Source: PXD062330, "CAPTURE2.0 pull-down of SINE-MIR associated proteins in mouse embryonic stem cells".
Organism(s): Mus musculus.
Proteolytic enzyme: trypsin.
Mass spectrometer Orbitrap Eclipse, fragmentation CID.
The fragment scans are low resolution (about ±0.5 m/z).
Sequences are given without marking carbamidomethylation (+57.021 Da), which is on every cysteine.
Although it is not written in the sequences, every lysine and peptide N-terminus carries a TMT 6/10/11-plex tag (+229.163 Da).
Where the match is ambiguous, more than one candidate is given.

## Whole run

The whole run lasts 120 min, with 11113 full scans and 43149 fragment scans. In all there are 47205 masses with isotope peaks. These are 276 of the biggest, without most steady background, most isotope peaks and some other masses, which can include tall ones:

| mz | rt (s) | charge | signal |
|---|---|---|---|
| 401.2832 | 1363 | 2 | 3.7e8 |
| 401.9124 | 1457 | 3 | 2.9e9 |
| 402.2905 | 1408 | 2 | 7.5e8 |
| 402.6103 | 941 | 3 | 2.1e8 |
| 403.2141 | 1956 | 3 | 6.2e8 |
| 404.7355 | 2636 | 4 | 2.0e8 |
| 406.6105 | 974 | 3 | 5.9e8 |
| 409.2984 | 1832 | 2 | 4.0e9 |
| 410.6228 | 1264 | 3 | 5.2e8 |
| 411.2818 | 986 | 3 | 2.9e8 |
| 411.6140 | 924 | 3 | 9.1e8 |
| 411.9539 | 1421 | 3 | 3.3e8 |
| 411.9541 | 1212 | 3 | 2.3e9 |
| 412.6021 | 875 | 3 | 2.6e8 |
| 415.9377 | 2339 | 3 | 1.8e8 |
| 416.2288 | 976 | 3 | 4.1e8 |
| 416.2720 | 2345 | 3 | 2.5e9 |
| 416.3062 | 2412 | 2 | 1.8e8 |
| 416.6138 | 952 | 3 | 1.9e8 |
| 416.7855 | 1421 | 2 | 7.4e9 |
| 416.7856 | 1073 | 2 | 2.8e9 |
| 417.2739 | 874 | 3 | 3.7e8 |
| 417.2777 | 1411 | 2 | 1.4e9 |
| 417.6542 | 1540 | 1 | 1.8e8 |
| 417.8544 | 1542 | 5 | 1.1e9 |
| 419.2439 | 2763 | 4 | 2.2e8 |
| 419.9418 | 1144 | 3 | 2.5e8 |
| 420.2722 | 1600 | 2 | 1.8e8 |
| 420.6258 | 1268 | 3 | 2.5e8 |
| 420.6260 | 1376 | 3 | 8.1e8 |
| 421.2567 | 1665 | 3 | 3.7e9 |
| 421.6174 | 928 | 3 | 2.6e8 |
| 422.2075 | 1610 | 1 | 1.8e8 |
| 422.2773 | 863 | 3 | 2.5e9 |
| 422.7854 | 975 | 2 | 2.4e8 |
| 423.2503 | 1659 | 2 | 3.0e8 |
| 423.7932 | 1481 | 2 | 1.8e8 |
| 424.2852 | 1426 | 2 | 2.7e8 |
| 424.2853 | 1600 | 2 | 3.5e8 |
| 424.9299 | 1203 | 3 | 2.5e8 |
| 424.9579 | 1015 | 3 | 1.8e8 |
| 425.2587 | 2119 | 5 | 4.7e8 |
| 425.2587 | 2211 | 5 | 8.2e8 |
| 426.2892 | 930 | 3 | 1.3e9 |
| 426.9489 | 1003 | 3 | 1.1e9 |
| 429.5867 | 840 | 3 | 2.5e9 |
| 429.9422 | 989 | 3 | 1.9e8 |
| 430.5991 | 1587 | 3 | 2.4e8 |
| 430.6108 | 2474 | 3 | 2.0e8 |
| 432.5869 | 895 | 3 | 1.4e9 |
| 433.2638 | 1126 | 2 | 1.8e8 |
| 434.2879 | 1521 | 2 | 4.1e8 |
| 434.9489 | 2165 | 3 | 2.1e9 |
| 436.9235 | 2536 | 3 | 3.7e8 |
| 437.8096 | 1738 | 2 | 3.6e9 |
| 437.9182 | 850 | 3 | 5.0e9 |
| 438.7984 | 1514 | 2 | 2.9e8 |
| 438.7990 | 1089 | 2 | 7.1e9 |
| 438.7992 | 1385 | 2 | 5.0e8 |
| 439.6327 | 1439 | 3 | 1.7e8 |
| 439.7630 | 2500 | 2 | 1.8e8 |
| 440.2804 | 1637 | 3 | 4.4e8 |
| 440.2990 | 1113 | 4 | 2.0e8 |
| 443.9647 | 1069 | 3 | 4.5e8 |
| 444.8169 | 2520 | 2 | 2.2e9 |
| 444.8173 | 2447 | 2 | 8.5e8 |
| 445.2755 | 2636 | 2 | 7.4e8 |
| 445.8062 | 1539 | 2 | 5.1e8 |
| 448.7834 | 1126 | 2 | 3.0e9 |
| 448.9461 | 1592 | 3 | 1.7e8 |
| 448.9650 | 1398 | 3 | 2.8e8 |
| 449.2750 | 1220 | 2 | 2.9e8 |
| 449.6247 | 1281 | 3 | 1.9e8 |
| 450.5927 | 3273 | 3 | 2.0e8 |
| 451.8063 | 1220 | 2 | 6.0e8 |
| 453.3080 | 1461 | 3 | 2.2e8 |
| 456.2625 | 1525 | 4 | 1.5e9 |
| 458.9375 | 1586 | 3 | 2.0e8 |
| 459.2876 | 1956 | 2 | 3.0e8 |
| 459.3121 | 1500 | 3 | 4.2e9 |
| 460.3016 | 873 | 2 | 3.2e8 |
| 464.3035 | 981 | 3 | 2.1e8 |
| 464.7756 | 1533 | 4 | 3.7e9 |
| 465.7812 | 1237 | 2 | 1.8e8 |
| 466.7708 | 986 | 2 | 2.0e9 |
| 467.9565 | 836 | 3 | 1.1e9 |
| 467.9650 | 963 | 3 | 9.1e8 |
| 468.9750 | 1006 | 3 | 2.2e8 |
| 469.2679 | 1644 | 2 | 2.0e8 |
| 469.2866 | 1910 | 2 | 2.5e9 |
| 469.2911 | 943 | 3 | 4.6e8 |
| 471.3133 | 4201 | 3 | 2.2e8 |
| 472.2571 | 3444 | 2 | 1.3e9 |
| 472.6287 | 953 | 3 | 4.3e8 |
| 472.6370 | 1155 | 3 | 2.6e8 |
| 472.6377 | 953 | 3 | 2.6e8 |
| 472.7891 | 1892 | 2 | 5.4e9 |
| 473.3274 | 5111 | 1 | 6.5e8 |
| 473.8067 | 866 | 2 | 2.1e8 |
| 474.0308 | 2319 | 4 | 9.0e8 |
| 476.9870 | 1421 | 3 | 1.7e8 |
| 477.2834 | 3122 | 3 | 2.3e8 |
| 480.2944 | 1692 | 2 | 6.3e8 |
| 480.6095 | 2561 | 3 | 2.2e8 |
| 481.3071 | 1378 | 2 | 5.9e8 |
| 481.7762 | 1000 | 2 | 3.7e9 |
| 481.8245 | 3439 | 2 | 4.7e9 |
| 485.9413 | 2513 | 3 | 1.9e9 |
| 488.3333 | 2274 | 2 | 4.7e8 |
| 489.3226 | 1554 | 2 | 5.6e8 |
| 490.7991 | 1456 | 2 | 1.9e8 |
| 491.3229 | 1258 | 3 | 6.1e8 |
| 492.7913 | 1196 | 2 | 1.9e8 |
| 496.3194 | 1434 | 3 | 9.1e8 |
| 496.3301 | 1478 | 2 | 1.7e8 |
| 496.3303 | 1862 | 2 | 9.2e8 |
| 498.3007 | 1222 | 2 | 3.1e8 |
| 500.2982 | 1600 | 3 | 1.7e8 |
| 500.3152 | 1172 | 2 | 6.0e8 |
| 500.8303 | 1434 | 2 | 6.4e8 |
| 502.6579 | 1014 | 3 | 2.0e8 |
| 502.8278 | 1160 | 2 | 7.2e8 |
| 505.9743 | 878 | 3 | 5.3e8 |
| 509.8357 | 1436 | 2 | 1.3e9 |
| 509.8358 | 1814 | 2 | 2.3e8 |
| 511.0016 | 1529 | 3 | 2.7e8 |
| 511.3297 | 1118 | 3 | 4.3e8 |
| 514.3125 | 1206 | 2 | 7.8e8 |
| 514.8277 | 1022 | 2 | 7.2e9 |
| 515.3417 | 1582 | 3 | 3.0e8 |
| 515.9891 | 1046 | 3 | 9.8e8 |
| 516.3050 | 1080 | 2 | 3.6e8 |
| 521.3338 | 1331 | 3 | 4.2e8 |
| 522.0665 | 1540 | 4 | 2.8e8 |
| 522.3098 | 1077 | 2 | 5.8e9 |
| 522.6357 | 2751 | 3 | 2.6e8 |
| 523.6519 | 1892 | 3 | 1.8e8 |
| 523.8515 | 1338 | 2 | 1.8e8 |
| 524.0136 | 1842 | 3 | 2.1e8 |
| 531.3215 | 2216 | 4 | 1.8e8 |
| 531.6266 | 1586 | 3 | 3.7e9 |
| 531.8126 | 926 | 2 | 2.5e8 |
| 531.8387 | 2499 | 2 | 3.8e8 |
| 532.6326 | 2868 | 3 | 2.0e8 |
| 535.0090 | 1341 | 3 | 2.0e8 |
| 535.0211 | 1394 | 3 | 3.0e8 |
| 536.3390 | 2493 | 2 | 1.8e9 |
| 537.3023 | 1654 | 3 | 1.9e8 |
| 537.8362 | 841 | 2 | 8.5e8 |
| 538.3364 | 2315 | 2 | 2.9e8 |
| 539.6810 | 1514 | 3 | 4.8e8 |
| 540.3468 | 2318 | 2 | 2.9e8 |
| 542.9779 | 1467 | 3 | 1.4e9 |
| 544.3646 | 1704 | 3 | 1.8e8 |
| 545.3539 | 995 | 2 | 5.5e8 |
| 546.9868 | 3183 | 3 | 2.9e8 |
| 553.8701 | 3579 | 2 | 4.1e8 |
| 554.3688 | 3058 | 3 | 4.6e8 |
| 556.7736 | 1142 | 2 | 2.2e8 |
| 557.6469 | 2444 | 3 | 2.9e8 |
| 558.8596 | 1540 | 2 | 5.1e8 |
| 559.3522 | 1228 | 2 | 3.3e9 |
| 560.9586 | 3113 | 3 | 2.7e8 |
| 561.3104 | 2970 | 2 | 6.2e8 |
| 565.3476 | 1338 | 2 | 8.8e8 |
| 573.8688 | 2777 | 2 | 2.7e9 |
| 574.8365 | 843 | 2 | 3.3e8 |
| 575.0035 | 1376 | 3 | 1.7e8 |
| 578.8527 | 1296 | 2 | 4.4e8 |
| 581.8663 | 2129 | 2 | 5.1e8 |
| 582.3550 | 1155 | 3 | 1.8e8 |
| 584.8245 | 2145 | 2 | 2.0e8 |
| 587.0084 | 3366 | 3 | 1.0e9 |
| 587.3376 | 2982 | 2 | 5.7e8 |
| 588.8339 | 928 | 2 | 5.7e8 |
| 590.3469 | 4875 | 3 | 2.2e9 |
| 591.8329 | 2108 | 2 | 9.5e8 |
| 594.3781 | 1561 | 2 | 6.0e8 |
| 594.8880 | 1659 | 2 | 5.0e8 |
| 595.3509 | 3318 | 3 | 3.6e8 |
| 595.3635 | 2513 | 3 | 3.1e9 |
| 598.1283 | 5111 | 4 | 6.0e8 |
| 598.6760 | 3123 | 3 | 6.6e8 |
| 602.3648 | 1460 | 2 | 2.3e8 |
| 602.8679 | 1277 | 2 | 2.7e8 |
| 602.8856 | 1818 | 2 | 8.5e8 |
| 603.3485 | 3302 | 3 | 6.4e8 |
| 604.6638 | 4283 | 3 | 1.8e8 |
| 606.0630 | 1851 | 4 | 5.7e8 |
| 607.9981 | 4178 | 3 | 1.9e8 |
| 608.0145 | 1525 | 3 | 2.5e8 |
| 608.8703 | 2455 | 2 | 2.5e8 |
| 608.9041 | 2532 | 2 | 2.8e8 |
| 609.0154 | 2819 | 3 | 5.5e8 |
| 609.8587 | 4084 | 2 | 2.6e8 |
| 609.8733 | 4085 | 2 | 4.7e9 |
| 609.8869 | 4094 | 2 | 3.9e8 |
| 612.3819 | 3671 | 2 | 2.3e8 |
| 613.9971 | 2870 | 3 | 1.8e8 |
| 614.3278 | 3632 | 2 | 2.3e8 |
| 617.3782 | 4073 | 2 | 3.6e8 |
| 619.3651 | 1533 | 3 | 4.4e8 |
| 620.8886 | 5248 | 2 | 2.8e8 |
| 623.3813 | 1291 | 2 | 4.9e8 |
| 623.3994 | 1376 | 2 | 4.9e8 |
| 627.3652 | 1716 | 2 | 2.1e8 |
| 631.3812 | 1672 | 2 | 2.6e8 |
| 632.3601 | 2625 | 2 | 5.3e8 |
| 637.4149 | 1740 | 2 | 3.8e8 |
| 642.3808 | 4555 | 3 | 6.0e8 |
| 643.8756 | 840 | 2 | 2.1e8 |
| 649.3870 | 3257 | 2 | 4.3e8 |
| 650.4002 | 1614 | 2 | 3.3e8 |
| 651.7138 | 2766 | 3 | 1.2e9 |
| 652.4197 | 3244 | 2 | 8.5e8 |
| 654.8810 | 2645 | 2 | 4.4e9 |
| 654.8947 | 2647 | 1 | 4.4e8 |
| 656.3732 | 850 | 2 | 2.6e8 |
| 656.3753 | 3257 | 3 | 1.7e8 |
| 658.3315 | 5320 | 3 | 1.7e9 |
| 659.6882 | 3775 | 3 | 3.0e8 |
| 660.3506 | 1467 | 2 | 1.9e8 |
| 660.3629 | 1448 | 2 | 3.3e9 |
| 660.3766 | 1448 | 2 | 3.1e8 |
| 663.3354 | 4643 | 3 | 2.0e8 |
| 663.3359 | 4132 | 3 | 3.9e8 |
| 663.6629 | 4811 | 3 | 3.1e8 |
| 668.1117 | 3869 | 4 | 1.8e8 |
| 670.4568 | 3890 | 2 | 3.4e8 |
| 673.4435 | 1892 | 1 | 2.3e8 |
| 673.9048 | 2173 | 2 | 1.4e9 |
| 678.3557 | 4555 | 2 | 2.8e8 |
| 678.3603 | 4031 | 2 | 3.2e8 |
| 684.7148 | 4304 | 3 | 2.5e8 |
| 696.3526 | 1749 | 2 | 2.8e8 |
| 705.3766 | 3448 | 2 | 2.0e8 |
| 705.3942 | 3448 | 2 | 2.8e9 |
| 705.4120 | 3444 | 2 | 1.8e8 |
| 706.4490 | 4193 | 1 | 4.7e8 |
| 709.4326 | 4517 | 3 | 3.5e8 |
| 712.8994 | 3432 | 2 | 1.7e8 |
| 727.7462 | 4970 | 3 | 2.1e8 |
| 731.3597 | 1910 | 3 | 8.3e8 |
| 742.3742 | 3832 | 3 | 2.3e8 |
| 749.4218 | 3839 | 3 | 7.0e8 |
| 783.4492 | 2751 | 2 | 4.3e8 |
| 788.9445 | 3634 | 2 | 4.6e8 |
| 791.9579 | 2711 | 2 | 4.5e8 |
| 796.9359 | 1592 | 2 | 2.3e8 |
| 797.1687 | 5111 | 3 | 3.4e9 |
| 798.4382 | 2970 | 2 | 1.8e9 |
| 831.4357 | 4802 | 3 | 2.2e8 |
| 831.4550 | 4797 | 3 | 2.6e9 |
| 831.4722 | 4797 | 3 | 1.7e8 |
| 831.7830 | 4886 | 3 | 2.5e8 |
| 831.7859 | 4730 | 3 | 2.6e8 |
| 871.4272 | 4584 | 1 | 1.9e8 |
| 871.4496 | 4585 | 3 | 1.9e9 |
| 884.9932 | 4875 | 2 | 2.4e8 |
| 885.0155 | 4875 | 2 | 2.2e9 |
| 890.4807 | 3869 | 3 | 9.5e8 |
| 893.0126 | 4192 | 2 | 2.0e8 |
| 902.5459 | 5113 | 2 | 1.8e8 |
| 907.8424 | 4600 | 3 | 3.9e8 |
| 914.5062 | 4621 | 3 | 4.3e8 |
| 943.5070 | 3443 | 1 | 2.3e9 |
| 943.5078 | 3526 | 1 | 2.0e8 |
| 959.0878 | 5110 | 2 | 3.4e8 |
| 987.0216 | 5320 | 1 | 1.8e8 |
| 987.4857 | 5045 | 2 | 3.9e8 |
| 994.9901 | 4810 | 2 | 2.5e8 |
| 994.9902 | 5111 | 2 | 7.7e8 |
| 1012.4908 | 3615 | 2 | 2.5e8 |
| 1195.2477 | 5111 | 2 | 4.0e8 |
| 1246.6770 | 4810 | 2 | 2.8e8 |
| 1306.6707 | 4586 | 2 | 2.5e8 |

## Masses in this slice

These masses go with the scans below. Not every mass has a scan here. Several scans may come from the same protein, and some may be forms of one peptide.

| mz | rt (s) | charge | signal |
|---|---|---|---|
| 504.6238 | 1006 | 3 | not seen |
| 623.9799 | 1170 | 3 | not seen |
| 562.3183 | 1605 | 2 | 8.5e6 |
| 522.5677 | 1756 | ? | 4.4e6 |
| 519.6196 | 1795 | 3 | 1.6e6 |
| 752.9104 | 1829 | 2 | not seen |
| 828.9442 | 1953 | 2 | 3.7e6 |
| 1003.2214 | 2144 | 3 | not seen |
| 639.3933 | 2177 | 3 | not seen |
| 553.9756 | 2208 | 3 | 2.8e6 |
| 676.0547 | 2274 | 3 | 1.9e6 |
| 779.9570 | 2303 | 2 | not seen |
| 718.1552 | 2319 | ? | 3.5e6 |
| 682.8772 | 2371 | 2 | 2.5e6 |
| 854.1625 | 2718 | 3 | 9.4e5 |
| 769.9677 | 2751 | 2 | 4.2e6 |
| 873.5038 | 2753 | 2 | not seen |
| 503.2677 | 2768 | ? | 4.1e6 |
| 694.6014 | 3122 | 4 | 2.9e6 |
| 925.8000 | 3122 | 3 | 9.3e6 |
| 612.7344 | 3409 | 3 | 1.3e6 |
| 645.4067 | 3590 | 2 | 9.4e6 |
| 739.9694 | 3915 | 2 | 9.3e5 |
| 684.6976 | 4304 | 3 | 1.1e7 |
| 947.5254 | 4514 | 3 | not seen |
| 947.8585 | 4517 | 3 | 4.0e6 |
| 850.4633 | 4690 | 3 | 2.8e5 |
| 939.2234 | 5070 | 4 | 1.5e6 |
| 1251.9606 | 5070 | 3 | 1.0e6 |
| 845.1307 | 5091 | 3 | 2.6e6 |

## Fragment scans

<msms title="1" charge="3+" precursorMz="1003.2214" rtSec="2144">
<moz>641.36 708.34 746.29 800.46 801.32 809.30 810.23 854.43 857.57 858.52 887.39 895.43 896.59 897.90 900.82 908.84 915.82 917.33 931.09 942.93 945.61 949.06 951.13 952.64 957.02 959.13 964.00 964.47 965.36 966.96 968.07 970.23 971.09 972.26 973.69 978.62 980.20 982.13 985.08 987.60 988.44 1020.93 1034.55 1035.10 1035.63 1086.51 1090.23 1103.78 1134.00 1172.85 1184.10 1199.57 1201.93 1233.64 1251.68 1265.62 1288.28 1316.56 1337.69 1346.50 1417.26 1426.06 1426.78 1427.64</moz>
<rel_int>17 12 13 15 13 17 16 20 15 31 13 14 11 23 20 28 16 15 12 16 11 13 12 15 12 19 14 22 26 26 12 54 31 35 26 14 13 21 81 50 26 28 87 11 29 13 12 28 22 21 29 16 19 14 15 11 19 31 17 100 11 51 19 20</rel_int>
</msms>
Candidate peptides: {"SPQVTTENITTNTKPQTSTSGK": 0.99}
Labelled peaks:
* 641.36 = b4
* 708.34 = y5
* 809.30 = y6 or b13^2
* 854.43 = y12^2
* 987.60 = b14^2
* 1034.55 = y8
* 1086.51 = b8
* 1134.00 = y17^2
* 1184.10 = y18^2
* 1199.57 = b9
* 1233.64 = y19^2
* 1288.28 = b20^2
* 1316.56 = b21^2
* 1346.50 = y21^2

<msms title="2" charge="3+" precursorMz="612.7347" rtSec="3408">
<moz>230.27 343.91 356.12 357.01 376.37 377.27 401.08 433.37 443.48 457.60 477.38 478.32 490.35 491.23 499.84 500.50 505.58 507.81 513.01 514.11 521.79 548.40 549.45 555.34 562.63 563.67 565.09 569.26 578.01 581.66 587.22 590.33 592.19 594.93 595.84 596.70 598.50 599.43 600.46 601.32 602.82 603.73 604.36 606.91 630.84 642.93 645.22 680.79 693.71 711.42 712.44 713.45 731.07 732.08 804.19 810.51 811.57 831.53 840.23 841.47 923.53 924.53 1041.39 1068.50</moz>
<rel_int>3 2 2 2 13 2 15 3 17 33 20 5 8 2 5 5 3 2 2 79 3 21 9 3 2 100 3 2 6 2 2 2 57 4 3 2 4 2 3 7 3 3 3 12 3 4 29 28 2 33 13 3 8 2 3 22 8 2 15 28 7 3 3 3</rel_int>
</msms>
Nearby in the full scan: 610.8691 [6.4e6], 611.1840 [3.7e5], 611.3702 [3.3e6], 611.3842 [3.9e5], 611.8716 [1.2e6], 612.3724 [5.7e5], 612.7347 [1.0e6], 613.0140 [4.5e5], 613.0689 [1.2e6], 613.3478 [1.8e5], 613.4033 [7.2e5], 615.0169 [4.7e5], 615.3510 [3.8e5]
Candidate peptides: {"KVNIIVYATK": 0.99}
Labelled peaks:
* 376.37 = y1
* 377.27 = y1 M+1
* 401.08 = b3^2
* 457.60 = b4^2
* 477.38 = y2
* 478.32 = y2 M+1
* 514.11 = b5^2
* 548.40 = y3
* 549.45 = y3 M+1
* 563.67 = b6^2
* 606.91 = parent-18^3
* 645.22 = b7^2
* 680.79 = b8^2
* 711.42 = y4
* 712.44 = y4 M+1
* 731.07 = b9^2
* 810.51 = y5
* 811.57 = y5 M+1
* 923.53 = y6
* 924.53 = y6 M+1

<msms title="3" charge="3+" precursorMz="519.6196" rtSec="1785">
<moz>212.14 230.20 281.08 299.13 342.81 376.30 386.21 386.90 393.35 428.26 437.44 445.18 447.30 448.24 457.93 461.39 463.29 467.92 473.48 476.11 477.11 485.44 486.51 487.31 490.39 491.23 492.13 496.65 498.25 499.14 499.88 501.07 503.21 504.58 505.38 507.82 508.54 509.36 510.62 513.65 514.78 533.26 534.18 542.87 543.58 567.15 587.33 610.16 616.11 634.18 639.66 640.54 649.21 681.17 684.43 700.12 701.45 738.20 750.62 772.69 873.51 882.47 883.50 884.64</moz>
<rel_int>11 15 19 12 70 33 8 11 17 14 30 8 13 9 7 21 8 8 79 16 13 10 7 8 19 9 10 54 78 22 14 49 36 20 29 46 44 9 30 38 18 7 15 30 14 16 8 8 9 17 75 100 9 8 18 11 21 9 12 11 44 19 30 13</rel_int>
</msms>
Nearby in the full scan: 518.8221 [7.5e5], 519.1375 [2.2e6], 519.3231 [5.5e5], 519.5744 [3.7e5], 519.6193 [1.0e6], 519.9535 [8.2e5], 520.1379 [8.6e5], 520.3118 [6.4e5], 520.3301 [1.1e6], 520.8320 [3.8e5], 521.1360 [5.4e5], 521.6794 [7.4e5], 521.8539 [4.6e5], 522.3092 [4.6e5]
Candidate peptides: {"EHFETPNPK": 0.99}
Labelled peaks:
* 342.81 = y4^2
* 376.30 = y1
* 386.90 = b4^2
* 393.35 = y5^2
* 437.44 = b5^2
* 457.93 = y6^2
* 473.48 = y2
* 513.65 = parent-18^3
* 542.87 = b7^2
* 587.33 = y3
* 684.43 = y4
* 873.51 = b5

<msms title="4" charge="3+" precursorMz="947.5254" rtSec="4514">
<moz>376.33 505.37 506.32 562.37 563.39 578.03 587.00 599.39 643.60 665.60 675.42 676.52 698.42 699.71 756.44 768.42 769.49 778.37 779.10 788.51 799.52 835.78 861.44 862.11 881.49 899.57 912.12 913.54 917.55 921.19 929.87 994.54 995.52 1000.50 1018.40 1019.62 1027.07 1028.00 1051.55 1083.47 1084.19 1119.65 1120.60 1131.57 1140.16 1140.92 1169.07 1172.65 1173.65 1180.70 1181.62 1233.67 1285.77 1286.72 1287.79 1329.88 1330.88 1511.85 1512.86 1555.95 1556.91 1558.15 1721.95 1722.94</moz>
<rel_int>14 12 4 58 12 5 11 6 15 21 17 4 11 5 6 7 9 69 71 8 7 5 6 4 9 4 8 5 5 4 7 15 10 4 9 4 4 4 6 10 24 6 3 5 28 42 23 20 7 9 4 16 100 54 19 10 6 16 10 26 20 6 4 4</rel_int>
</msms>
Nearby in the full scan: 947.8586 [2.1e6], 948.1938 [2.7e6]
Candidate peptides: {"QLQVTNSGDIPEPITTEILGEK": 0.99}
Labelled peaks:
* 376.33 = y1
* 505.37 = y2
* 506.32 = y2 M+1
* 562.37 = y3
* 563.39 = y3 M+1
* 587.00 = b9^2
* 599.39 = b3
* 643.60 = b10^2
* 665.60 = y10^2
* 675.42 = y4
* 676.52 = y4 M+1
* 698.42 = b4
* 756.44 = b12^2
* 769.49 = y12-18^2
* 778.37 = y12^2
* 788.51 = y5
* 799.52 = b5
* 861.44 = b14^2
* 899.57 = y6-18
* 913.54 = b6
* 917.55 = y6
* 921.19 = y15^2
* 1027.07 = b17^2
* 1083.47 = b18^2
* 1119.65 = y8
* 1120.60 = y8 M+1
* 1140.16 = b19^2
* 1169.07 = b20^2
* 1172.65 = b9
* 1173.65 = b9 M+1
* 1285.77 = b10
* 1286.72 = b10 M+1
* 1329.88 = y10
* 1330.88 = y10 M+1
* 1511.85 = b12
* 1512.86 = b12 M+1
* 1555.95 = y12
* 1556.91 = y12 M+1
* 1721.95 = b14
* 1722.94 = b14 M+1

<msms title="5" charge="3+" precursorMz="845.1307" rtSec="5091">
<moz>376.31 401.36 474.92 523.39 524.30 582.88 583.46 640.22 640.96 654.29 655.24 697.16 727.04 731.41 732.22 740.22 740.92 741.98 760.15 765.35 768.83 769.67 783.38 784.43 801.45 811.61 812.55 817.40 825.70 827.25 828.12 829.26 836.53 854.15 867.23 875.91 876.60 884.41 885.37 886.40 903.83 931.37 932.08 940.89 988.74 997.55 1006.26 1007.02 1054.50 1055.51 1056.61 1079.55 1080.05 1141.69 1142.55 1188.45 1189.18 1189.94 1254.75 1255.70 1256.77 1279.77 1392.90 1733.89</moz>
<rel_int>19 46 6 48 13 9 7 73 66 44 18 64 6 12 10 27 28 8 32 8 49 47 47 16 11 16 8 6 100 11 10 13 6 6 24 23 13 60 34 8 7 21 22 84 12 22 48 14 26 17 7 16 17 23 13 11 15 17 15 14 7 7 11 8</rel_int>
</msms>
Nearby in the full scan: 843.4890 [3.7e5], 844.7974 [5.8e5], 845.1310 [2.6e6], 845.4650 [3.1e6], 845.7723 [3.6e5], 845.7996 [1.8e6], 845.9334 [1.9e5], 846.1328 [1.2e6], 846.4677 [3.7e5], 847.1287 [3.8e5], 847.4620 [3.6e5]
Candidate peptides: {"KVDFSEDLSGLTEMFK": 0.99}
Labelled peaks:
* 376.31 = y1
* 401.36 = b3^2
* 474.92 = b4^2
* 523.39 = y2
* 524.30 = y2 M+1
* 582.88 = b6^2
* 640.22 = b7^2
* 654.29 = y3
* 655.24 = y3 M+1
* 697.16 = b8^2
* 731.41 = b9-18^2
* 740.22 = b9^2
* 760.15 = b10-18^2
* 765.35 = y4-18
* 768.83 = b10^2
* 783.38 = y4
* 784.43 = y4 M+1
* 801.45 = b3
* 825.70 = b11^2
* 867.23 = y13^2 or b12-18^2
* 875.91 = b12^2
* 884.41 = y5
* 885.37 = y5 M+1
* 940.89 = b13^2
* 997.55 = y6
* 1006.26 = b14^2
* 1054.50 = y7
* 1055.51 = y7 M+1
* 1080.05 = b15^2
* 1141.69 = y8
* 1142.55 = y8 M+1
* 1254.75 = y9
* 1255.70 = y9 M+1
* 1279.77 = b7
* 1392.90 = b8

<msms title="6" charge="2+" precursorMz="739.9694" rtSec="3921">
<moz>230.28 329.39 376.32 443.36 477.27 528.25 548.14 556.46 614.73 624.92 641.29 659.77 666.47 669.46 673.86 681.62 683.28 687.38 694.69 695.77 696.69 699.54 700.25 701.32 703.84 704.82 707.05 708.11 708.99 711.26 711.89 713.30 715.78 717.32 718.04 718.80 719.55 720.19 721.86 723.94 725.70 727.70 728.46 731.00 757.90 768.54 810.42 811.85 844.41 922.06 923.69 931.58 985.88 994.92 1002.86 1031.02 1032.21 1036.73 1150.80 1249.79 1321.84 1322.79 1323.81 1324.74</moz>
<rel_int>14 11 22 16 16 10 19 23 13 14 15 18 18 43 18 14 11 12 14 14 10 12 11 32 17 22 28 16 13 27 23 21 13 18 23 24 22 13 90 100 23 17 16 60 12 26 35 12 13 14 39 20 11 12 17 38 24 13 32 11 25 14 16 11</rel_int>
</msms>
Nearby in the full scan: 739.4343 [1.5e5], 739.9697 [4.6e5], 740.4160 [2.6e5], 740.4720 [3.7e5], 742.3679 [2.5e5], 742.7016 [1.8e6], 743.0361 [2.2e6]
Against scan 2, this peptide measures about 357.26 Da lighter. Recurring here: that scan's y1, y2, y3, y4, y5 and y6.
Candidate peptides: {"VNIIVYATK": 0.99}
Labelled peaks:
* 329.39 = b1
* 376.32 = y1
* 443.36 = b2
* 477.27 = y2
* 528.25 = a3
* 548.14 = y3
* 556.46 = b3
* 669.46 = b4
* 711.26 = y4
* 731.00 = parent-18^2
* 768.54 = b5
* 810.42 = y5
* 923.69 = y6
* 931.58 = b6
* 1036.73 = y7
* 1150.80 = y8

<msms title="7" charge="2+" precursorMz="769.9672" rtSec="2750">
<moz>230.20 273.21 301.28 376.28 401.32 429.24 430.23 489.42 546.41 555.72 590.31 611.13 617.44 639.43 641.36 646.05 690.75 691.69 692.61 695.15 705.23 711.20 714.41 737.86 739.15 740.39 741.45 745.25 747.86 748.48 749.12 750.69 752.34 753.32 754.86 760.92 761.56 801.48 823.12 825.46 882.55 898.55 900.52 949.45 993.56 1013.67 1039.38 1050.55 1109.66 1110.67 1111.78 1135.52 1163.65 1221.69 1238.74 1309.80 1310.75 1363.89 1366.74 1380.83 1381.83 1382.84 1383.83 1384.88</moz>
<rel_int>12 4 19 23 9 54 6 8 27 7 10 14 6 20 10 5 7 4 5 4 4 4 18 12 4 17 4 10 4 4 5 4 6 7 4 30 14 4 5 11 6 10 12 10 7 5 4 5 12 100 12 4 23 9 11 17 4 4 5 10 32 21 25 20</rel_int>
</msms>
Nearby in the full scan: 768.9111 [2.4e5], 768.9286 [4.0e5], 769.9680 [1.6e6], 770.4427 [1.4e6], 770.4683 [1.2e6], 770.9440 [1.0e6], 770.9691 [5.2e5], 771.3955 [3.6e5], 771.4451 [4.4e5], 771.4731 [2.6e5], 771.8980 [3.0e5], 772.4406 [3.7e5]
Candidate peptides: {"AQPLEGPAGLK": 0.99}
Labelled peaks:
* 273.21 = a1
* 301.28 = b1
* 376.28 = y1
* 401.32 = a2
* 429.24 = b2
* 430.23 = b2 M+1
* 489.42 = y2
* 546.41 = y3
* 617.44 = y4
* 639.43 = b4
* 714.41 = y5
* 760.92 = parent-18^2
* 825.46 = b6
* 882.55 = y7-18
* 900.52 = y7
* 993.56 = b8
* 1013.67 = y8
* 1050.55 = b9
* 1110.67 = y9
* 1111.78 = y9 M+1
* 1163.65 = b10
* 1221.69 = y10-17
* 1238.74 = y10

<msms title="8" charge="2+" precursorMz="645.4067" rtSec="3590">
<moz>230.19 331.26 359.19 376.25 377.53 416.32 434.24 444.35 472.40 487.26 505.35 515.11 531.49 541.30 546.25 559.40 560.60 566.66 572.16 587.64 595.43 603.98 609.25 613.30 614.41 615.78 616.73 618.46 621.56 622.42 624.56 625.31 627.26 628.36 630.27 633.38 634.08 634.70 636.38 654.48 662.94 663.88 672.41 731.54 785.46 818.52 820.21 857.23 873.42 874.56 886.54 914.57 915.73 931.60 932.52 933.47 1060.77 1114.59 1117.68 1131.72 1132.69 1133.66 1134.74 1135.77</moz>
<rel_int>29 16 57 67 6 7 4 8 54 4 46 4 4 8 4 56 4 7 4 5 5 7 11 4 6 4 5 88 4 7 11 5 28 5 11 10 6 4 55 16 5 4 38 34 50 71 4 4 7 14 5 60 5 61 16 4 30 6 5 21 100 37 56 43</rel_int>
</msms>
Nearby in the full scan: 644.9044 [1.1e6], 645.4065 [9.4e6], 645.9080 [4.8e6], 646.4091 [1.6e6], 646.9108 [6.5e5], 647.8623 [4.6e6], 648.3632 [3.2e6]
Candidate peptides: {"ELSILEK": 0.99}
Labelled peaks:
* 331.26 = a1
* 359.19 = b1
* 376.25 = y1
* 444.35 = a2
* 472.40 = b2
* 487.26 = y2-18
* 505.35 = y2
* 531.49 = a3
* 541.30 = b3-18
* 559.40 = b3
* 560.60 = b3 M+1
* 618.46 = y3
* 636.38 = parent-18^2
* 654.48 = b4-18
* 672.41 = b4
* 731.54 = y4
* 785.46 = b5
* 818.52 = y5
* 886.54 = a6
* 914.57 = b6
* 915.73 = b6 M+1
* 931.60 = y6
* 932.52 = y6 M+1

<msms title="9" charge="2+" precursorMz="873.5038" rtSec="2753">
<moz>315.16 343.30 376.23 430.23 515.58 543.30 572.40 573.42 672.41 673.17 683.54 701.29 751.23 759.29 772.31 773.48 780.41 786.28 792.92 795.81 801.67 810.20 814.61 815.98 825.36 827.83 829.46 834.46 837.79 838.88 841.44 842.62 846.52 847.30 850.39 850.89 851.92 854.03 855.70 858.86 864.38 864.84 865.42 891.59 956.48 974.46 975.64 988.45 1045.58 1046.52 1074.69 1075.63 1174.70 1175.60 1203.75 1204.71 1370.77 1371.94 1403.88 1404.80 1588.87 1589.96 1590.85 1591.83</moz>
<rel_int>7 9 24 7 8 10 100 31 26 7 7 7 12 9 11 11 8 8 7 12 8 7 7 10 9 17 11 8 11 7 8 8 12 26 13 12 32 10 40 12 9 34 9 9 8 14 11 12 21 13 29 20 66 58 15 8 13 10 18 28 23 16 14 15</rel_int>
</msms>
Candidate peptides: {"ISLESSQAEPVK": 0.99}
Labelled peaks:
* 315.16 = a1
* 343.30 = b1
* 376.23 = y1
* 430.23 = b2
* 515.58 = a3
* 543.30 = b3
* 572.40 = y3
* 573.42 = y3 M+1
* 672.41 = b4
* 683.54 = y4-18
* 701.29 = y4
* 759.29 = b5
* 772.31 = y5
* 846.52 = b6
* 864.84 = parent-18^2
* 956.48 = b7-18
* 974.46 = b7
* 975.64 = b7 M+1
* 1045.58 = b8
* 1046.52 = b8 M+1
* 1074.69 = y8
* 1075.63 = y8 M+1
* 1174.70 = b9
* 1175.60 = b9 M+1
* 1203.75 = y9
* 1204.71 = y9 M+1
* 1370.77 = b11
* 1371.94 = b11 M+1
* 1403.88 = y11

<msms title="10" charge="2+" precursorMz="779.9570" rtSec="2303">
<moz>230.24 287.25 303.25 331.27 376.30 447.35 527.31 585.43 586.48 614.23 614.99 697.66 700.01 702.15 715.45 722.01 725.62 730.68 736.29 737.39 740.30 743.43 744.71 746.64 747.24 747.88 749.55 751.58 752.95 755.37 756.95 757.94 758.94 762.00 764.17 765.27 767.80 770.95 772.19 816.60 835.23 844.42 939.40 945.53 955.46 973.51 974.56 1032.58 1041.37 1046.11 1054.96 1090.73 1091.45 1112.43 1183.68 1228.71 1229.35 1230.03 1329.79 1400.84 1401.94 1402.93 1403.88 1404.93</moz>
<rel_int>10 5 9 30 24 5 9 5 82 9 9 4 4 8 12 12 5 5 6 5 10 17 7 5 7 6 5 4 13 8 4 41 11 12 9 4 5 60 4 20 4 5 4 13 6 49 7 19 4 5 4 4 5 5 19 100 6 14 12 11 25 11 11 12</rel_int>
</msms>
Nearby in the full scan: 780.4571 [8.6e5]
Candidate peptides: {"TPVSETEPLK": 0.99}
Labelled peaks:
* 303.25 = a1
* 331.27 = b1
* 376.30 = y1
* 527.31 = b3
* 586.48 = y3
* 715.45 = y4
* 743.43 = b5
* 770.95 = parent-18^2
* 816.60 = y5
* 844.42 = b6
* 945.53 = y6
* 955.46 = b7-18
* 973.51 = b7
* 974.56 = b7 M+1
* 1032.58 = y7
* 1183.68 = b9
* 1228.71 = y9

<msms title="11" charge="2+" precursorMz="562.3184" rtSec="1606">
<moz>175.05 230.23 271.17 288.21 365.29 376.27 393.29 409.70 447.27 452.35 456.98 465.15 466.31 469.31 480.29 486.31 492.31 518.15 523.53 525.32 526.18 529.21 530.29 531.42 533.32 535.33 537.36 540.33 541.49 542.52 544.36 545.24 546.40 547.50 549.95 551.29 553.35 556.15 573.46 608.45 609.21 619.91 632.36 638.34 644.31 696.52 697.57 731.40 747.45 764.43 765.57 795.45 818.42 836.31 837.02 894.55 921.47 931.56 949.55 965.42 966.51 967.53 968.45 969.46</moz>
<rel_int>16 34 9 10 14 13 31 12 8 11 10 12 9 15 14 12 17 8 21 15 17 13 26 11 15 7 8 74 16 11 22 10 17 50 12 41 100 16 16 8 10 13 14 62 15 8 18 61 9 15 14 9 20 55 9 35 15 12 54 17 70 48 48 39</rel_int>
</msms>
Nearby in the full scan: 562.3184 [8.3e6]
Candidate peptides: {"YSASPTLR": 0.99}
Labelled peaks:
* 175.05 = y1
* 271.17 = y2-17
* 288.21 = y2
* 365.29 = a1
* 393.29 = b1
* 452.35 = a2
* 469.31 = y4-17
* 480.29 = b2
* 486.31 = y4
* 533.32 = b3-18
* 551.29 = b3
* 553.35 = parent-18^2
* 573.46 = y5
* 638.34 = b4
* 644.31 = y6
* 731.40 = y7
* 818.42 = b6-18
* 836.31 = b6
* 931.56 = b7-18
* 949.55 = b7

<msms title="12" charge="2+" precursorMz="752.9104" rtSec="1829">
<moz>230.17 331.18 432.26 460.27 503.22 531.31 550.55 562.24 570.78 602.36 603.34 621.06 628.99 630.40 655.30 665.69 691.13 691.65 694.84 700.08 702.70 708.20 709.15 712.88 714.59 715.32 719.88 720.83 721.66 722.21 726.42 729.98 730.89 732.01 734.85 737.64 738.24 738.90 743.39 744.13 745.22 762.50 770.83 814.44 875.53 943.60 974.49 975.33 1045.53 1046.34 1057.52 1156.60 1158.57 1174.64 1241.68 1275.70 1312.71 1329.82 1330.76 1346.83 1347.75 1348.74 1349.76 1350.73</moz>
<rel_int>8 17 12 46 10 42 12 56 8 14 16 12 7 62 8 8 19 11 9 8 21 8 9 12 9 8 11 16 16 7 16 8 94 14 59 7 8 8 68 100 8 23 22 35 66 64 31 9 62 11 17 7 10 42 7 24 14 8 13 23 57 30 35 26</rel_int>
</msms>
Candidate peptides: {"TEAVLAENTTAR": 0.99}
Labelled peaks:
* 331.18 = b1
* 432.26 = a2
* 460.27 = b2
* 503.22 = a3
* 531.31 = b3
* 562.24 = y5
* 602.36 = a4
* 630.40 = b4
* 715.32 = a5
* 726.42 = b5-17
* 743.39 = b5
* 744.13 = parent-18^2
* 762.50 = y7
* 814.44 = b6
* 875.53 = y8
* 943.60 = b7
* 974.49 = y9
* 975.33 = y9 M+1
* 1045.53 = y10
* 1046.34 = y10 M+1
* 1057.52 = b8
* 1156.60 = y11-18
* 1158.57 = b9
* 1174.64 = y11
* 1241.68 = b10-18
* 1312.71 = b11-18
* 1330.76 = b11

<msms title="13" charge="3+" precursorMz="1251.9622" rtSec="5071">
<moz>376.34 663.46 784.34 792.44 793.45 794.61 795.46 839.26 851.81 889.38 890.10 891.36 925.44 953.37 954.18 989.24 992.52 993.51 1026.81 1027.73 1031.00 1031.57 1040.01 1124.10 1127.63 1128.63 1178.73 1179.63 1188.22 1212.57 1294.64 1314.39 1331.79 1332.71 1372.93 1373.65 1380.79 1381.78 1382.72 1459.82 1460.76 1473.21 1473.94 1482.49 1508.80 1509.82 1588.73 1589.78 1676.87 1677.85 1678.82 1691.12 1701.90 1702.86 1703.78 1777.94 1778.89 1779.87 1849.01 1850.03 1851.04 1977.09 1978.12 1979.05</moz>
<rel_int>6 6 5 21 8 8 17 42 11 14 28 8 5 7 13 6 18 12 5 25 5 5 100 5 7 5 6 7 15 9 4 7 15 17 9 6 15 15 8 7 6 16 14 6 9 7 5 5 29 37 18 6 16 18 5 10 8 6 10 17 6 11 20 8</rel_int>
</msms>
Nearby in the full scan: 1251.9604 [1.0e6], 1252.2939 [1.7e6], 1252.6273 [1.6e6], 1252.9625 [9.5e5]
Candidate peptides: {"SQPLEDLDGFQELFQTPAGASDSVTVEESAK": 0.99}
Labelled peaks:
* 376.34 = y1
* 663.46 = y4
* 784.34 = b5
* 792.44 = y5
* 793.45 = y5 M+1
* 839.26 = y15^2
* 889.38 = y16^2
* 953.37 = y17^2
* 989.24 = b15^2
* 992.52 = y7
* 993.51 = y7 M+1
* 1040.01 = b16^2
* 1127.63 = b8
* 1128.63 = b8 M+1
* 1212.57 = y21^2
* 1314.39 = y23^2
* 1331.79 = b10
* 1372.93 = b24-18^2
* 1380.79 = y11
* 1381.78 = b24^2
* 1459.82 = b11
* 1460.76 = b11 M+1
* 1473.21 = b26-18^2 or b26-17^2
* 1508.80 = y13
* 1509.82 = y13 M+1
* 1588.73 = b12
* 1589.78 = b12 M+1
* 1676.87 = y15
* 1677.85 = y15 M+1
* 1701.90 = b13
* 1702.86 = b13 M+1
* 1777.94 = y16
* 1778.89 = y16 M+1
* 1849.01 = b14
* 1977.09 = b15

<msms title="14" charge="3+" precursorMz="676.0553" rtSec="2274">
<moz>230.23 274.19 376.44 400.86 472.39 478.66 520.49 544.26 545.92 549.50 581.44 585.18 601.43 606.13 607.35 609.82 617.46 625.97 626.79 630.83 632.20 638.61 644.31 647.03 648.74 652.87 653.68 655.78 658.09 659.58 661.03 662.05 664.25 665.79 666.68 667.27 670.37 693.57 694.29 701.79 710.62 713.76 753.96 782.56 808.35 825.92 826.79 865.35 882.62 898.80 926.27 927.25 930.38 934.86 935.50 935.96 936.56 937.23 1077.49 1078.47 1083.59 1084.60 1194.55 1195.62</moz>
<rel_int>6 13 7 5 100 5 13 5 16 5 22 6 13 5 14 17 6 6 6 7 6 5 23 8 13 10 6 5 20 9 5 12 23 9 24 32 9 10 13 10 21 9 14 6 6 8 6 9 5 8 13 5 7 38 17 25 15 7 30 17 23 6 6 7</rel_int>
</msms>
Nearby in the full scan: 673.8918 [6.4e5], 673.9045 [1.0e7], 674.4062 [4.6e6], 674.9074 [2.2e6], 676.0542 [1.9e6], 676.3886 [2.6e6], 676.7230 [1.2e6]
Candidate peptides: {"QKLDFAGNSSGSK": 0.99}
Labelled peaks:
* 376.44 = y1
* 472.39 = b4^2
* 520.49 = y3
* 545.92 = b5^2
* 581.44 = b6^2
* 607.35 = y4
* 609.82 = b7^2
* 658.09 = b8-18^2
* 667.27 = b8^2
* 670.37 = parent-18^3
* 694.29 = y5
* 710.62 = b9^2
* 753.96 = b10^2
* 782.56 = b11^2
* 808.35 = y6
* 825.92 = b12^2
* 865.35 = y7
* 1083.59 = y9
* 1084.60 = y9 M+1

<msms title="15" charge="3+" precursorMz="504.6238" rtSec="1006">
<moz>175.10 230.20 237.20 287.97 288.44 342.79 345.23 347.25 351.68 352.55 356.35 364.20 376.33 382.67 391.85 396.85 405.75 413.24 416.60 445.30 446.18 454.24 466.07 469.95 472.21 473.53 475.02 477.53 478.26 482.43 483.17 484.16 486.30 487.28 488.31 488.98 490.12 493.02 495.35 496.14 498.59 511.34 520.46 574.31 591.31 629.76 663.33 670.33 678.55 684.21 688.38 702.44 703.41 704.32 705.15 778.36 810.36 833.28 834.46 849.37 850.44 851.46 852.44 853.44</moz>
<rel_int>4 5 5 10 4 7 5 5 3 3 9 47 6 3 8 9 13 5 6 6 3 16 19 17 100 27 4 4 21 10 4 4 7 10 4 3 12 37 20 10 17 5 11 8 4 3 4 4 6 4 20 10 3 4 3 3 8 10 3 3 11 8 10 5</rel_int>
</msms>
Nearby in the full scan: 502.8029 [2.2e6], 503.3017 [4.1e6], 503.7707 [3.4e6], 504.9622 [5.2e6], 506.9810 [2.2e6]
Candidate peptides: {"HENTVQTPK": 0.98}
Labelled peaks:
* 287.97 = y3^2
* 351.68 = y4^2
* 356.35 = b4^2
* 376.33 = y1
* 396.85 = b5-18^2
* 405.75 = b5^2
* 469.95 = b6^2
* 473.53 = y2
* 478.26 = b2-18
* 498.59 = parent-18^3
* 520.46 = b7^2
* 574.31 = y3
* 702.44 = y4
* 703.41 = y4 M+1
* 810.36 = b5

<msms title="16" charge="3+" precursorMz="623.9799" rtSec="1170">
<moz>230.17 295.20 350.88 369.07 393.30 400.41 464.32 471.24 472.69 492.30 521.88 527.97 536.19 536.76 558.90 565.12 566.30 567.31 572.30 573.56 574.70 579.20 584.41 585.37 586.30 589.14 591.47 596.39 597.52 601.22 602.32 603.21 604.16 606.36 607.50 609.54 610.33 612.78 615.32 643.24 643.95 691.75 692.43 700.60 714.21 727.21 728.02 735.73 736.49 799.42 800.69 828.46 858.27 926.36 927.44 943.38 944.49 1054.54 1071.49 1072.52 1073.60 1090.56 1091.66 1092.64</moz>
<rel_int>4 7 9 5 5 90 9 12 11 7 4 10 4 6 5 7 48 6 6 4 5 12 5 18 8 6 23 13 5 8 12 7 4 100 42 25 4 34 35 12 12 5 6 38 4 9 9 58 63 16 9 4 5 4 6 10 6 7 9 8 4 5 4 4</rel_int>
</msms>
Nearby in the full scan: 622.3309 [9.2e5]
Candidate peptides: {"VDQQVQDNENAPQR": 0.99}
Labelled peaks:
* 350.88 = b4^2
* 400.41 = y3 or b5^2
* 471.24 = y4
* 472.69 = y8^2
* 521.88 = b7^2
* 536.19 = y9^2
* 572.30 = b3
* 579.20 = b8^2
* 585.37 = y5
* 586.30 = y5 M+1
* 643.24 = b9^2
* 700.60 = b10^2
* 735.73 = b11^2
* 799.42 = b5
* 828.46 = y7
* 926.36 = y8-17
* 927.44 = b6
* 943.38 = y8
* 944.49 = y8 M+1
* 1071.49 = y9
* 1072.52 = y9 M+1

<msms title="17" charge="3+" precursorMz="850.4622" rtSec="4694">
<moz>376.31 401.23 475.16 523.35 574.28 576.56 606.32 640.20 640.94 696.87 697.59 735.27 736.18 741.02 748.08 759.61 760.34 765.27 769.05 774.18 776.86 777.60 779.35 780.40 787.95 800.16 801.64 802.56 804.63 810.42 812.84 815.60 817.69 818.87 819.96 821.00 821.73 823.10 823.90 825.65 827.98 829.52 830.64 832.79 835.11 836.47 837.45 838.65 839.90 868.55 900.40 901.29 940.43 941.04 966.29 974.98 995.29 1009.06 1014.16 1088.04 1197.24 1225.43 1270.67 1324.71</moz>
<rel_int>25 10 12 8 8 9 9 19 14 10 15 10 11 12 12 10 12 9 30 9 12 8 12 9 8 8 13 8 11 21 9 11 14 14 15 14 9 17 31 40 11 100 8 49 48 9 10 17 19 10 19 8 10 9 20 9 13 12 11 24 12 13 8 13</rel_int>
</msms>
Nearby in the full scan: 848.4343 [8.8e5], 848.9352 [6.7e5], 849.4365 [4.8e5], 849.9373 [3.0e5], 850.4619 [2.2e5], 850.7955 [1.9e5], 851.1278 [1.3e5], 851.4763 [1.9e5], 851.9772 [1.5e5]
Relative to scan 5, the neutral mass is about 15.99 Da heavier. The peaks in common include that scan's b3^2, b4^2, b8^2, b10^2, b11^2, b13^2, y1 and y2. Moved by the same mass, divided by the ion's charge: scan 5's b14^2 to 1014.16, b15^2 to 1088.04, y5 to 900.40, y9 to 1270.67.
Candidate peptides: {"KVDFSEDLSGLTEM(ox)FK": 0.99}
Labelled peaks:
* 376.31 = y1
* 401.23 = b3^2
* 475.16 = b4^2
* 523.35 = y2
* 696.87 = b8^2
* 769.05 = b10^2
* 801.64 = b3 or y12^2
* 825.65 = b11^2
* 900.40 = y5
* 901.29 = y5 M+1
* 940.43 = b13^2
* 1014.16 = b14^2
* 1088.04 = b15^2
* 1270.67 = y9

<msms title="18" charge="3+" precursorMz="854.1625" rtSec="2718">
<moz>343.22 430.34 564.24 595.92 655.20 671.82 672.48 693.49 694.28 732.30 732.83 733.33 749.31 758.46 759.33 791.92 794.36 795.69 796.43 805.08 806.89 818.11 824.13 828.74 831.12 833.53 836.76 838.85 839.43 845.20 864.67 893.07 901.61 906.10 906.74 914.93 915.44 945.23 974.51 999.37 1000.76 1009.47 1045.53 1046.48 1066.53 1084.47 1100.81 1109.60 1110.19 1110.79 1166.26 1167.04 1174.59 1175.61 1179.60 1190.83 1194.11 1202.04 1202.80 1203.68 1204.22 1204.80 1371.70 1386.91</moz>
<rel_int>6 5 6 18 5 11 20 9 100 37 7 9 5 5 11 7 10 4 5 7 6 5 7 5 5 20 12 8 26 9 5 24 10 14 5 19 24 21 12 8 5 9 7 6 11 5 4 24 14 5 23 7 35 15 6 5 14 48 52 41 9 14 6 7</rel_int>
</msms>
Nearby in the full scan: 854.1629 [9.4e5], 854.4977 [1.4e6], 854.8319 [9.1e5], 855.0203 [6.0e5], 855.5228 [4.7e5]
Compared with scan 9, the neutral mass is about 814.47 Da heavier. Shared peaks include scan 9's b1, b2, b4, b5, b7, b8 and b9. Shifted by that mass: that scan's y1 to 1190.83 (y7 here), y3 to 1386.91 (y9 here).
Candidate peptides: {"ISLESSQAEPVKTPASTK": 0.99}
Labelled peaks:
* 343.22 = b1
* 430.34 = b2
* 564.24 = y3
* 672.48 = b4
* 694.28 = y9^2
* 732.30 = y5
* 758.46 = y10^2
* 759.33 = b5
* 794.36 = y11^2
* 833.53 = y6
* 864.67 = b12^2
* 901.61 = y13^2
* 906.10 = b13-18^2
* 915.44 = b13^2
* 945.23 = y14^2
* 974.51 = b7
* 999.37 = b15^2
* 1009.47 = y15^2
* 1045.53 = b8
* 1066.53 = y16^2
* 1109.60 = y17^2
* 1174.59 = b9
* 1175.61 = b9 M+1
* 1190.83 = y7
* 1386.91 = y9

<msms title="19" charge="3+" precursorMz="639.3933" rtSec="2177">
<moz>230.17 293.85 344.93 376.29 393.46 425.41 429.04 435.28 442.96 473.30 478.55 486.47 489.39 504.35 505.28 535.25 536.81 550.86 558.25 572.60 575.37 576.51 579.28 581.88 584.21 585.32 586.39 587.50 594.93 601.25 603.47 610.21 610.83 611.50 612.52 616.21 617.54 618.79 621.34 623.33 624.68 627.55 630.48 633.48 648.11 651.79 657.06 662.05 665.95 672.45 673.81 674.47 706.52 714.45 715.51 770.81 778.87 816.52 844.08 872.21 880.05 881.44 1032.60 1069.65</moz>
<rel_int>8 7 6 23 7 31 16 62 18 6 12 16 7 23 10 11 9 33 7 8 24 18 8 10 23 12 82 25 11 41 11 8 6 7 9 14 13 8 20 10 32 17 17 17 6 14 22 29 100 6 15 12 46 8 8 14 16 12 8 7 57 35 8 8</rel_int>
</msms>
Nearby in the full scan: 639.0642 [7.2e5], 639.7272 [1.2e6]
Against scan 10, this peptide measures about 357.26 Da heavier. The peaks in common include that scan's y1, y3, y5 and y7.
Candidate peptides: {"KTPVSETEPLK": 0.99}
Labelled peaks:
* 293.85 = y3^2
* 344.93 = b2^2
* 376.29 = y1
* 393.46 = b3^2
* 442.96 = b4^2
* 473.30 = y6^2
* 486.47 = b5^2
* 489.39 = y2
* 550.86 = b6^2
* 586.39 = y3
* 601.25 = b7^2
* 633.48 = parent-18^3
* 714.45 = b9^2
* 816.52 = y5
* 1032.60 = y7

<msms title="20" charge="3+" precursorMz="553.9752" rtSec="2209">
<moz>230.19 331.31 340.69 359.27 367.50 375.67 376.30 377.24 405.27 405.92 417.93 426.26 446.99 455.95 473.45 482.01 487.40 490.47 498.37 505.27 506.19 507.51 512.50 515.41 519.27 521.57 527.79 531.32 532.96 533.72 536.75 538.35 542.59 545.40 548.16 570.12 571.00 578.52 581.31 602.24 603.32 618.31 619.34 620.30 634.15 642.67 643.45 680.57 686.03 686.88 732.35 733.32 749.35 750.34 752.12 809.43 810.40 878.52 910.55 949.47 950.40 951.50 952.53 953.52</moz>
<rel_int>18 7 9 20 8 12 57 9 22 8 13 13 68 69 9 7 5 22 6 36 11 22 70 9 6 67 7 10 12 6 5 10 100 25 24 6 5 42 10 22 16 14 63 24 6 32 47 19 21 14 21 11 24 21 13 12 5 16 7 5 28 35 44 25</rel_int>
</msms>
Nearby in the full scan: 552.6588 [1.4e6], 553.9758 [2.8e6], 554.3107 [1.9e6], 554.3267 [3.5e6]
Candidate peptides: {"HTLVETMNEK": 0.99}
Labelled peaks:
* 340.69 = b4^2
* 359.27 = y1-17
* 375.67 = y4^2
* 376.30 = y1
* 377.24 = y1 M+1
* 405.27 = b5^2
* 426.26 = y5^2
* 446.99 = b6-18^2
* 455.95 = b6^2
* 487.40 = y2-18
* 505.27 = y2
* 506.19 = y2 M+1
* 512.50 = b7-18^2
* 521.57 = b7^2
* 548.16 = parent-18^3
* 578.52 = b8^2
* 581.31 = b3
* 602.24 = y3-17
* 619.34 = y3
* 620.30 = y3 M+1
* 642.67 = b9^2
* 680.57 = b4
* 732.35 = y4-18
* 733.32 = y4-18 M+1
* 809.43 = b5
* 810.40 = b5 M+1
* 910.55 = b6

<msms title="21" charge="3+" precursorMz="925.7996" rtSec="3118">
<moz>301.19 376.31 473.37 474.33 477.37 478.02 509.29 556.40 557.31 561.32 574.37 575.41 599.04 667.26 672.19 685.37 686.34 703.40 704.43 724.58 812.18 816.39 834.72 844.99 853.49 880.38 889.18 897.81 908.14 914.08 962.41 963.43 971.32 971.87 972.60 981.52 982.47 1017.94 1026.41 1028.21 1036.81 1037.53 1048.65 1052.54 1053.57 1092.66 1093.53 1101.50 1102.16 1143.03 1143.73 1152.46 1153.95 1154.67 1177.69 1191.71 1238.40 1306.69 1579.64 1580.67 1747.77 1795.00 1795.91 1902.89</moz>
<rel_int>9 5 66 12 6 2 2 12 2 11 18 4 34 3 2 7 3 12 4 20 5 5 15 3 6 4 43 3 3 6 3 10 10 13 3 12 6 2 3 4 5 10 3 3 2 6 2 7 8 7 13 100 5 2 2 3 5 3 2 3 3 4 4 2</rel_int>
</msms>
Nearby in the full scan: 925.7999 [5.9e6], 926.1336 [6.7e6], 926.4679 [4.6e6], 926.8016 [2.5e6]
Candidate peptides: {"APGTPAPVQEENDSTAFMETPK": 0.99}
Labelled peaks:
* 301.19 = b1
* 376.31 = y1
* 473.37 = y2
* 474.33 = y2 M+1
* 556.40 = b4
* 557.31 = b4 M+1
* 574.37 = y3
* 575.41 = y3 M+1
* 685.37 = y4-18
* 686.34 = y4-18 M+1
* 703.40 = y4
* 704.43 = y4 M+1
* 724.58 = b6
* 816.39 = y5-18
* 853.49 = b15-18^2
* 889.18 = b16-18^2
* 963.43 = y6-18 or b17-17^2
* 971.87 = b17^2
* 981.52 = y6
* 982.47 = y6 M+1
* 1026.41 = y16^2
* 1048.65 = b9
* 1052.54 = y7
* 1053.57 = y7 M+1
* 1092.66 = b19-18^2
* 1143.03 = b20-18^2
* 1152.46 = b20^2
* 1177.69 = b10
* 1191.71 = b21-18^2
* 1238.40 = y21^2
* 1306.69 = b11
* 1795.00 = b16
* 1795.91 = b16 M+1

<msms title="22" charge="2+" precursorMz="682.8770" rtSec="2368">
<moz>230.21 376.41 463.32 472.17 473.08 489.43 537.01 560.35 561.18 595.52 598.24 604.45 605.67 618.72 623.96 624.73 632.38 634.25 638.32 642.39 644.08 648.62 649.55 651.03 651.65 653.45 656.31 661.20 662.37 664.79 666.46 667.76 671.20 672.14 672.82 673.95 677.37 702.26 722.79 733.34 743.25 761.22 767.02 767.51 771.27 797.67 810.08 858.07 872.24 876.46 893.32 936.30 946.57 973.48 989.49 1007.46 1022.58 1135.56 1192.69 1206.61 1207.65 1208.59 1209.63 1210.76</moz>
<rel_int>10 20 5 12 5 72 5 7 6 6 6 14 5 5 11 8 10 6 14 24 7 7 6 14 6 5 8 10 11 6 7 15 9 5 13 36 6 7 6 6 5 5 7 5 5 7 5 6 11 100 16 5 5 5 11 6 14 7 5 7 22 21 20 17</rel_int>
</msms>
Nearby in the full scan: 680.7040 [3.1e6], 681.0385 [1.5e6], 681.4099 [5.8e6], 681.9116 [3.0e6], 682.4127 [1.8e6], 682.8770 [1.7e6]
Candidate peptides: {"LECEDIK": 0.99}
Labelled peaks:
* 376.41 = y1
* 489.43 = y2
* 604.45 = y3
* 632.38 = b3
* 673.95 = parent-18^2
* 876.46 = b5
* 989.49 = b6
* 1022.58 = y6

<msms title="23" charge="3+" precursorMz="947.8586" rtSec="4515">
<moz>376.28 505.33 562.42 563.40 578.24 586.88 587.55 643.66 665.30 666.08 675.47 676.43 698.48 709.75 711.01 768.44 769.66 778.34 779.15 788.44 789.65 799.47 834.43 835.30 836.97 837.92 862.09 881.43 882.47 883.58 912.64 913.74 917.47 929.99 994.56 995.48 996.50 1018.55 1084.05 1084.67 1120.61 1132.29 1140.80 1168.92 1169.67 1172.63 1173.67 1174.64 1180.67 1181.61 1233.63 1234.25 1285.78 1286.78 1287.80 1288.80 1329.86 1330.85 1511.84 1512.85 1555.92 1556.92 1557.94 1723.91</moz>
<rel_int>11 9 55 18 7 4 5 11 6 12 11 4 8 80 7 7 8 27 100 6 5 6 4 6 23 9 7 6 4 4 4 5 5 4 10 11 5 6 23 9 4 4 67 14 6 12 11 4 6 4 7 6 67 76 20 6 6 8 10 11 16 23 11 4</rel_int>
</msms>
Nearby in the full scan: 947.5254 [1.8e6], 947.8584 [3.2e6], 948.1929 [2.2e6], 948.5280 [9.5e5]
Candidate peptides: {"QLQVTNSGDIPEPITTEILGEK at M+1": 0.70, "QLQVTN(deam)SGDIPEPITTEILGEK": 0.30}
The extra dalton could be deamidation or an isotope peak.
Labelled peaks (best match):
* 376.28 = y1
* 505.33 = y2
* 562.42 = y3
* 563.40 = y3 M+1
* 586.88 = b9^2
* 675.47 = y4
* 676.43 = y4 M+1
* 698.48 = b4
* 769.66 = y12-18^2
* 778.34 = y12^2
* 788.44 = y5
* 799.47 = b5
* 835.30 = y13^2
* 917.47 = y6
* 1084.05 = b18^2
* 1168.92 = b20^2
* 1172.63 = b9
* 1173.67 = b9 M+1
* 1285.78 = b10
* 1329.86 = y10
* 1511.84 = b12
* 1512.85 = b12 M+1
* 1555.92 = y12

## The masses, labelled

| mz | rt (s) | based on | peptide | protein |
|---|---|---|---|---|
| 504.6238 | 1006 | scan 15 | HENTVQTPK | Mki67 |
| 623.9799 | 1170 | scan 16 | VDQQVQDNENAPQR | Mki67 |
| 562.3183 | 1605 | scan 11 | YSASPTLR | Mki67 |
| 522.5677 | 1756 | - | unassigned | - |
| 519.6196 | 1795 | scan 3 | EHFETPNPK | Mki67 |
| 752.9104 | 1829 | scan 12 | TEAVLAENTTAR | Mki67 |
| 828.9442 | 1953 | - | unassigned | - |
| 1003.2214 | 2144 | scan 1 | SPQVTTENITTNTKPQTSTSGK | Mki67 |
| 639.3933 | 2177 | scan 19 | KTPVSETEPLK | Mki67 |
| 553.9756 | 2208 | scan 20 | HTLVETMNEK | Mki67 |
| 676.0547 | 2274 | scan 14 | QKLDFAGNSSGSK | Mki67 |
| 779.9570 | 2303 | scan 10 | TPVSETEPLK | Mki67 |
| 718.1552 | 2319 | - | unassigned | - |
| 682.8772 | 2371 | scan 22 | LECEDIK | Mki67 |
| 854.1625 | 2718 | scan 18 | ISLESSQAEPVKTPASTK | Mki67 |
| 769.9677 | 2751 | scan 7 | AQPLEGPAGLK | Mki67 |
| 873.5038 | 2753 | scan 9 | ISLESSQAEPVK | Mki67 |
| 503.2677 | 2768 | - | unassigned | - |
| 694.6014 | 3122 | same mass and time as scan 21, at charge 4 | APGTPAPVQEENDSTAFMETPK | Mki67 |
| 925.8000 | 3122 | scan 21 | APGTPAPVQEENDSTAFMETPK | Mki67 |
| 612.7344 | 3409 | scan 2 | KVNIIVYATK | Mki67 |
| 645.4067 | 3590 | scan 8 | ELSILEK | Mki67 (or a close relative) |
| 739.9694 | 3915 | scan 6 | VNIIVYATK | Mki67 |
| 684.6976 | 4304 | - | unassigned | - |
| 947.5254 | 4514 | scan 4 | QLQVTNSGDIPEPITTEILGEK | Mki67 |
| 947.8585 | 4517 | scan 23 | QLQVTNSGDIPEPITTEILGEK at M+1 (uncertain) | Mki67 |
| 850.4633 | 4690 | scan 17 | KVDFSEDLSGLTEM(ox)FK | Mki67 |
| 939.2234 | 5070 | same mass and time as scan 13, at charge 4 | SQPLEDLDGFQELFQTPAGASDSVTVEESAK | Mki67 |
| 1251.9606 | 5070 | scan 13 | SQPLEDLDGFQELFQTPAGASDSVTVEESAK | Mki67 |
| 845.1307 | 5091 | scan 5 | KVDFSEDLSGLTEMFK | Mki67 |

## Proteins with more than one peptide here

- Scans 1, 2, 3, 4, 5, 6, 7, 8, 9, 10, 11, 12, 13, 14, 15, 16, 17, 18, 19, 20, 21, 22 and 23: 21 peptides of Proliferation marker protein Ki-67 (Mki67, E9PVX6). These scans cover residues 685-700, 727-748, 764-771, 777-785, 796-806, 822-843, 854-867, 945-954, 966-985, 1000-1021, 1051-1057, 1156-1190, 1200-1248 and 1262-1268 of its 3177 residues. 1 of the peptides could also come from a close relative.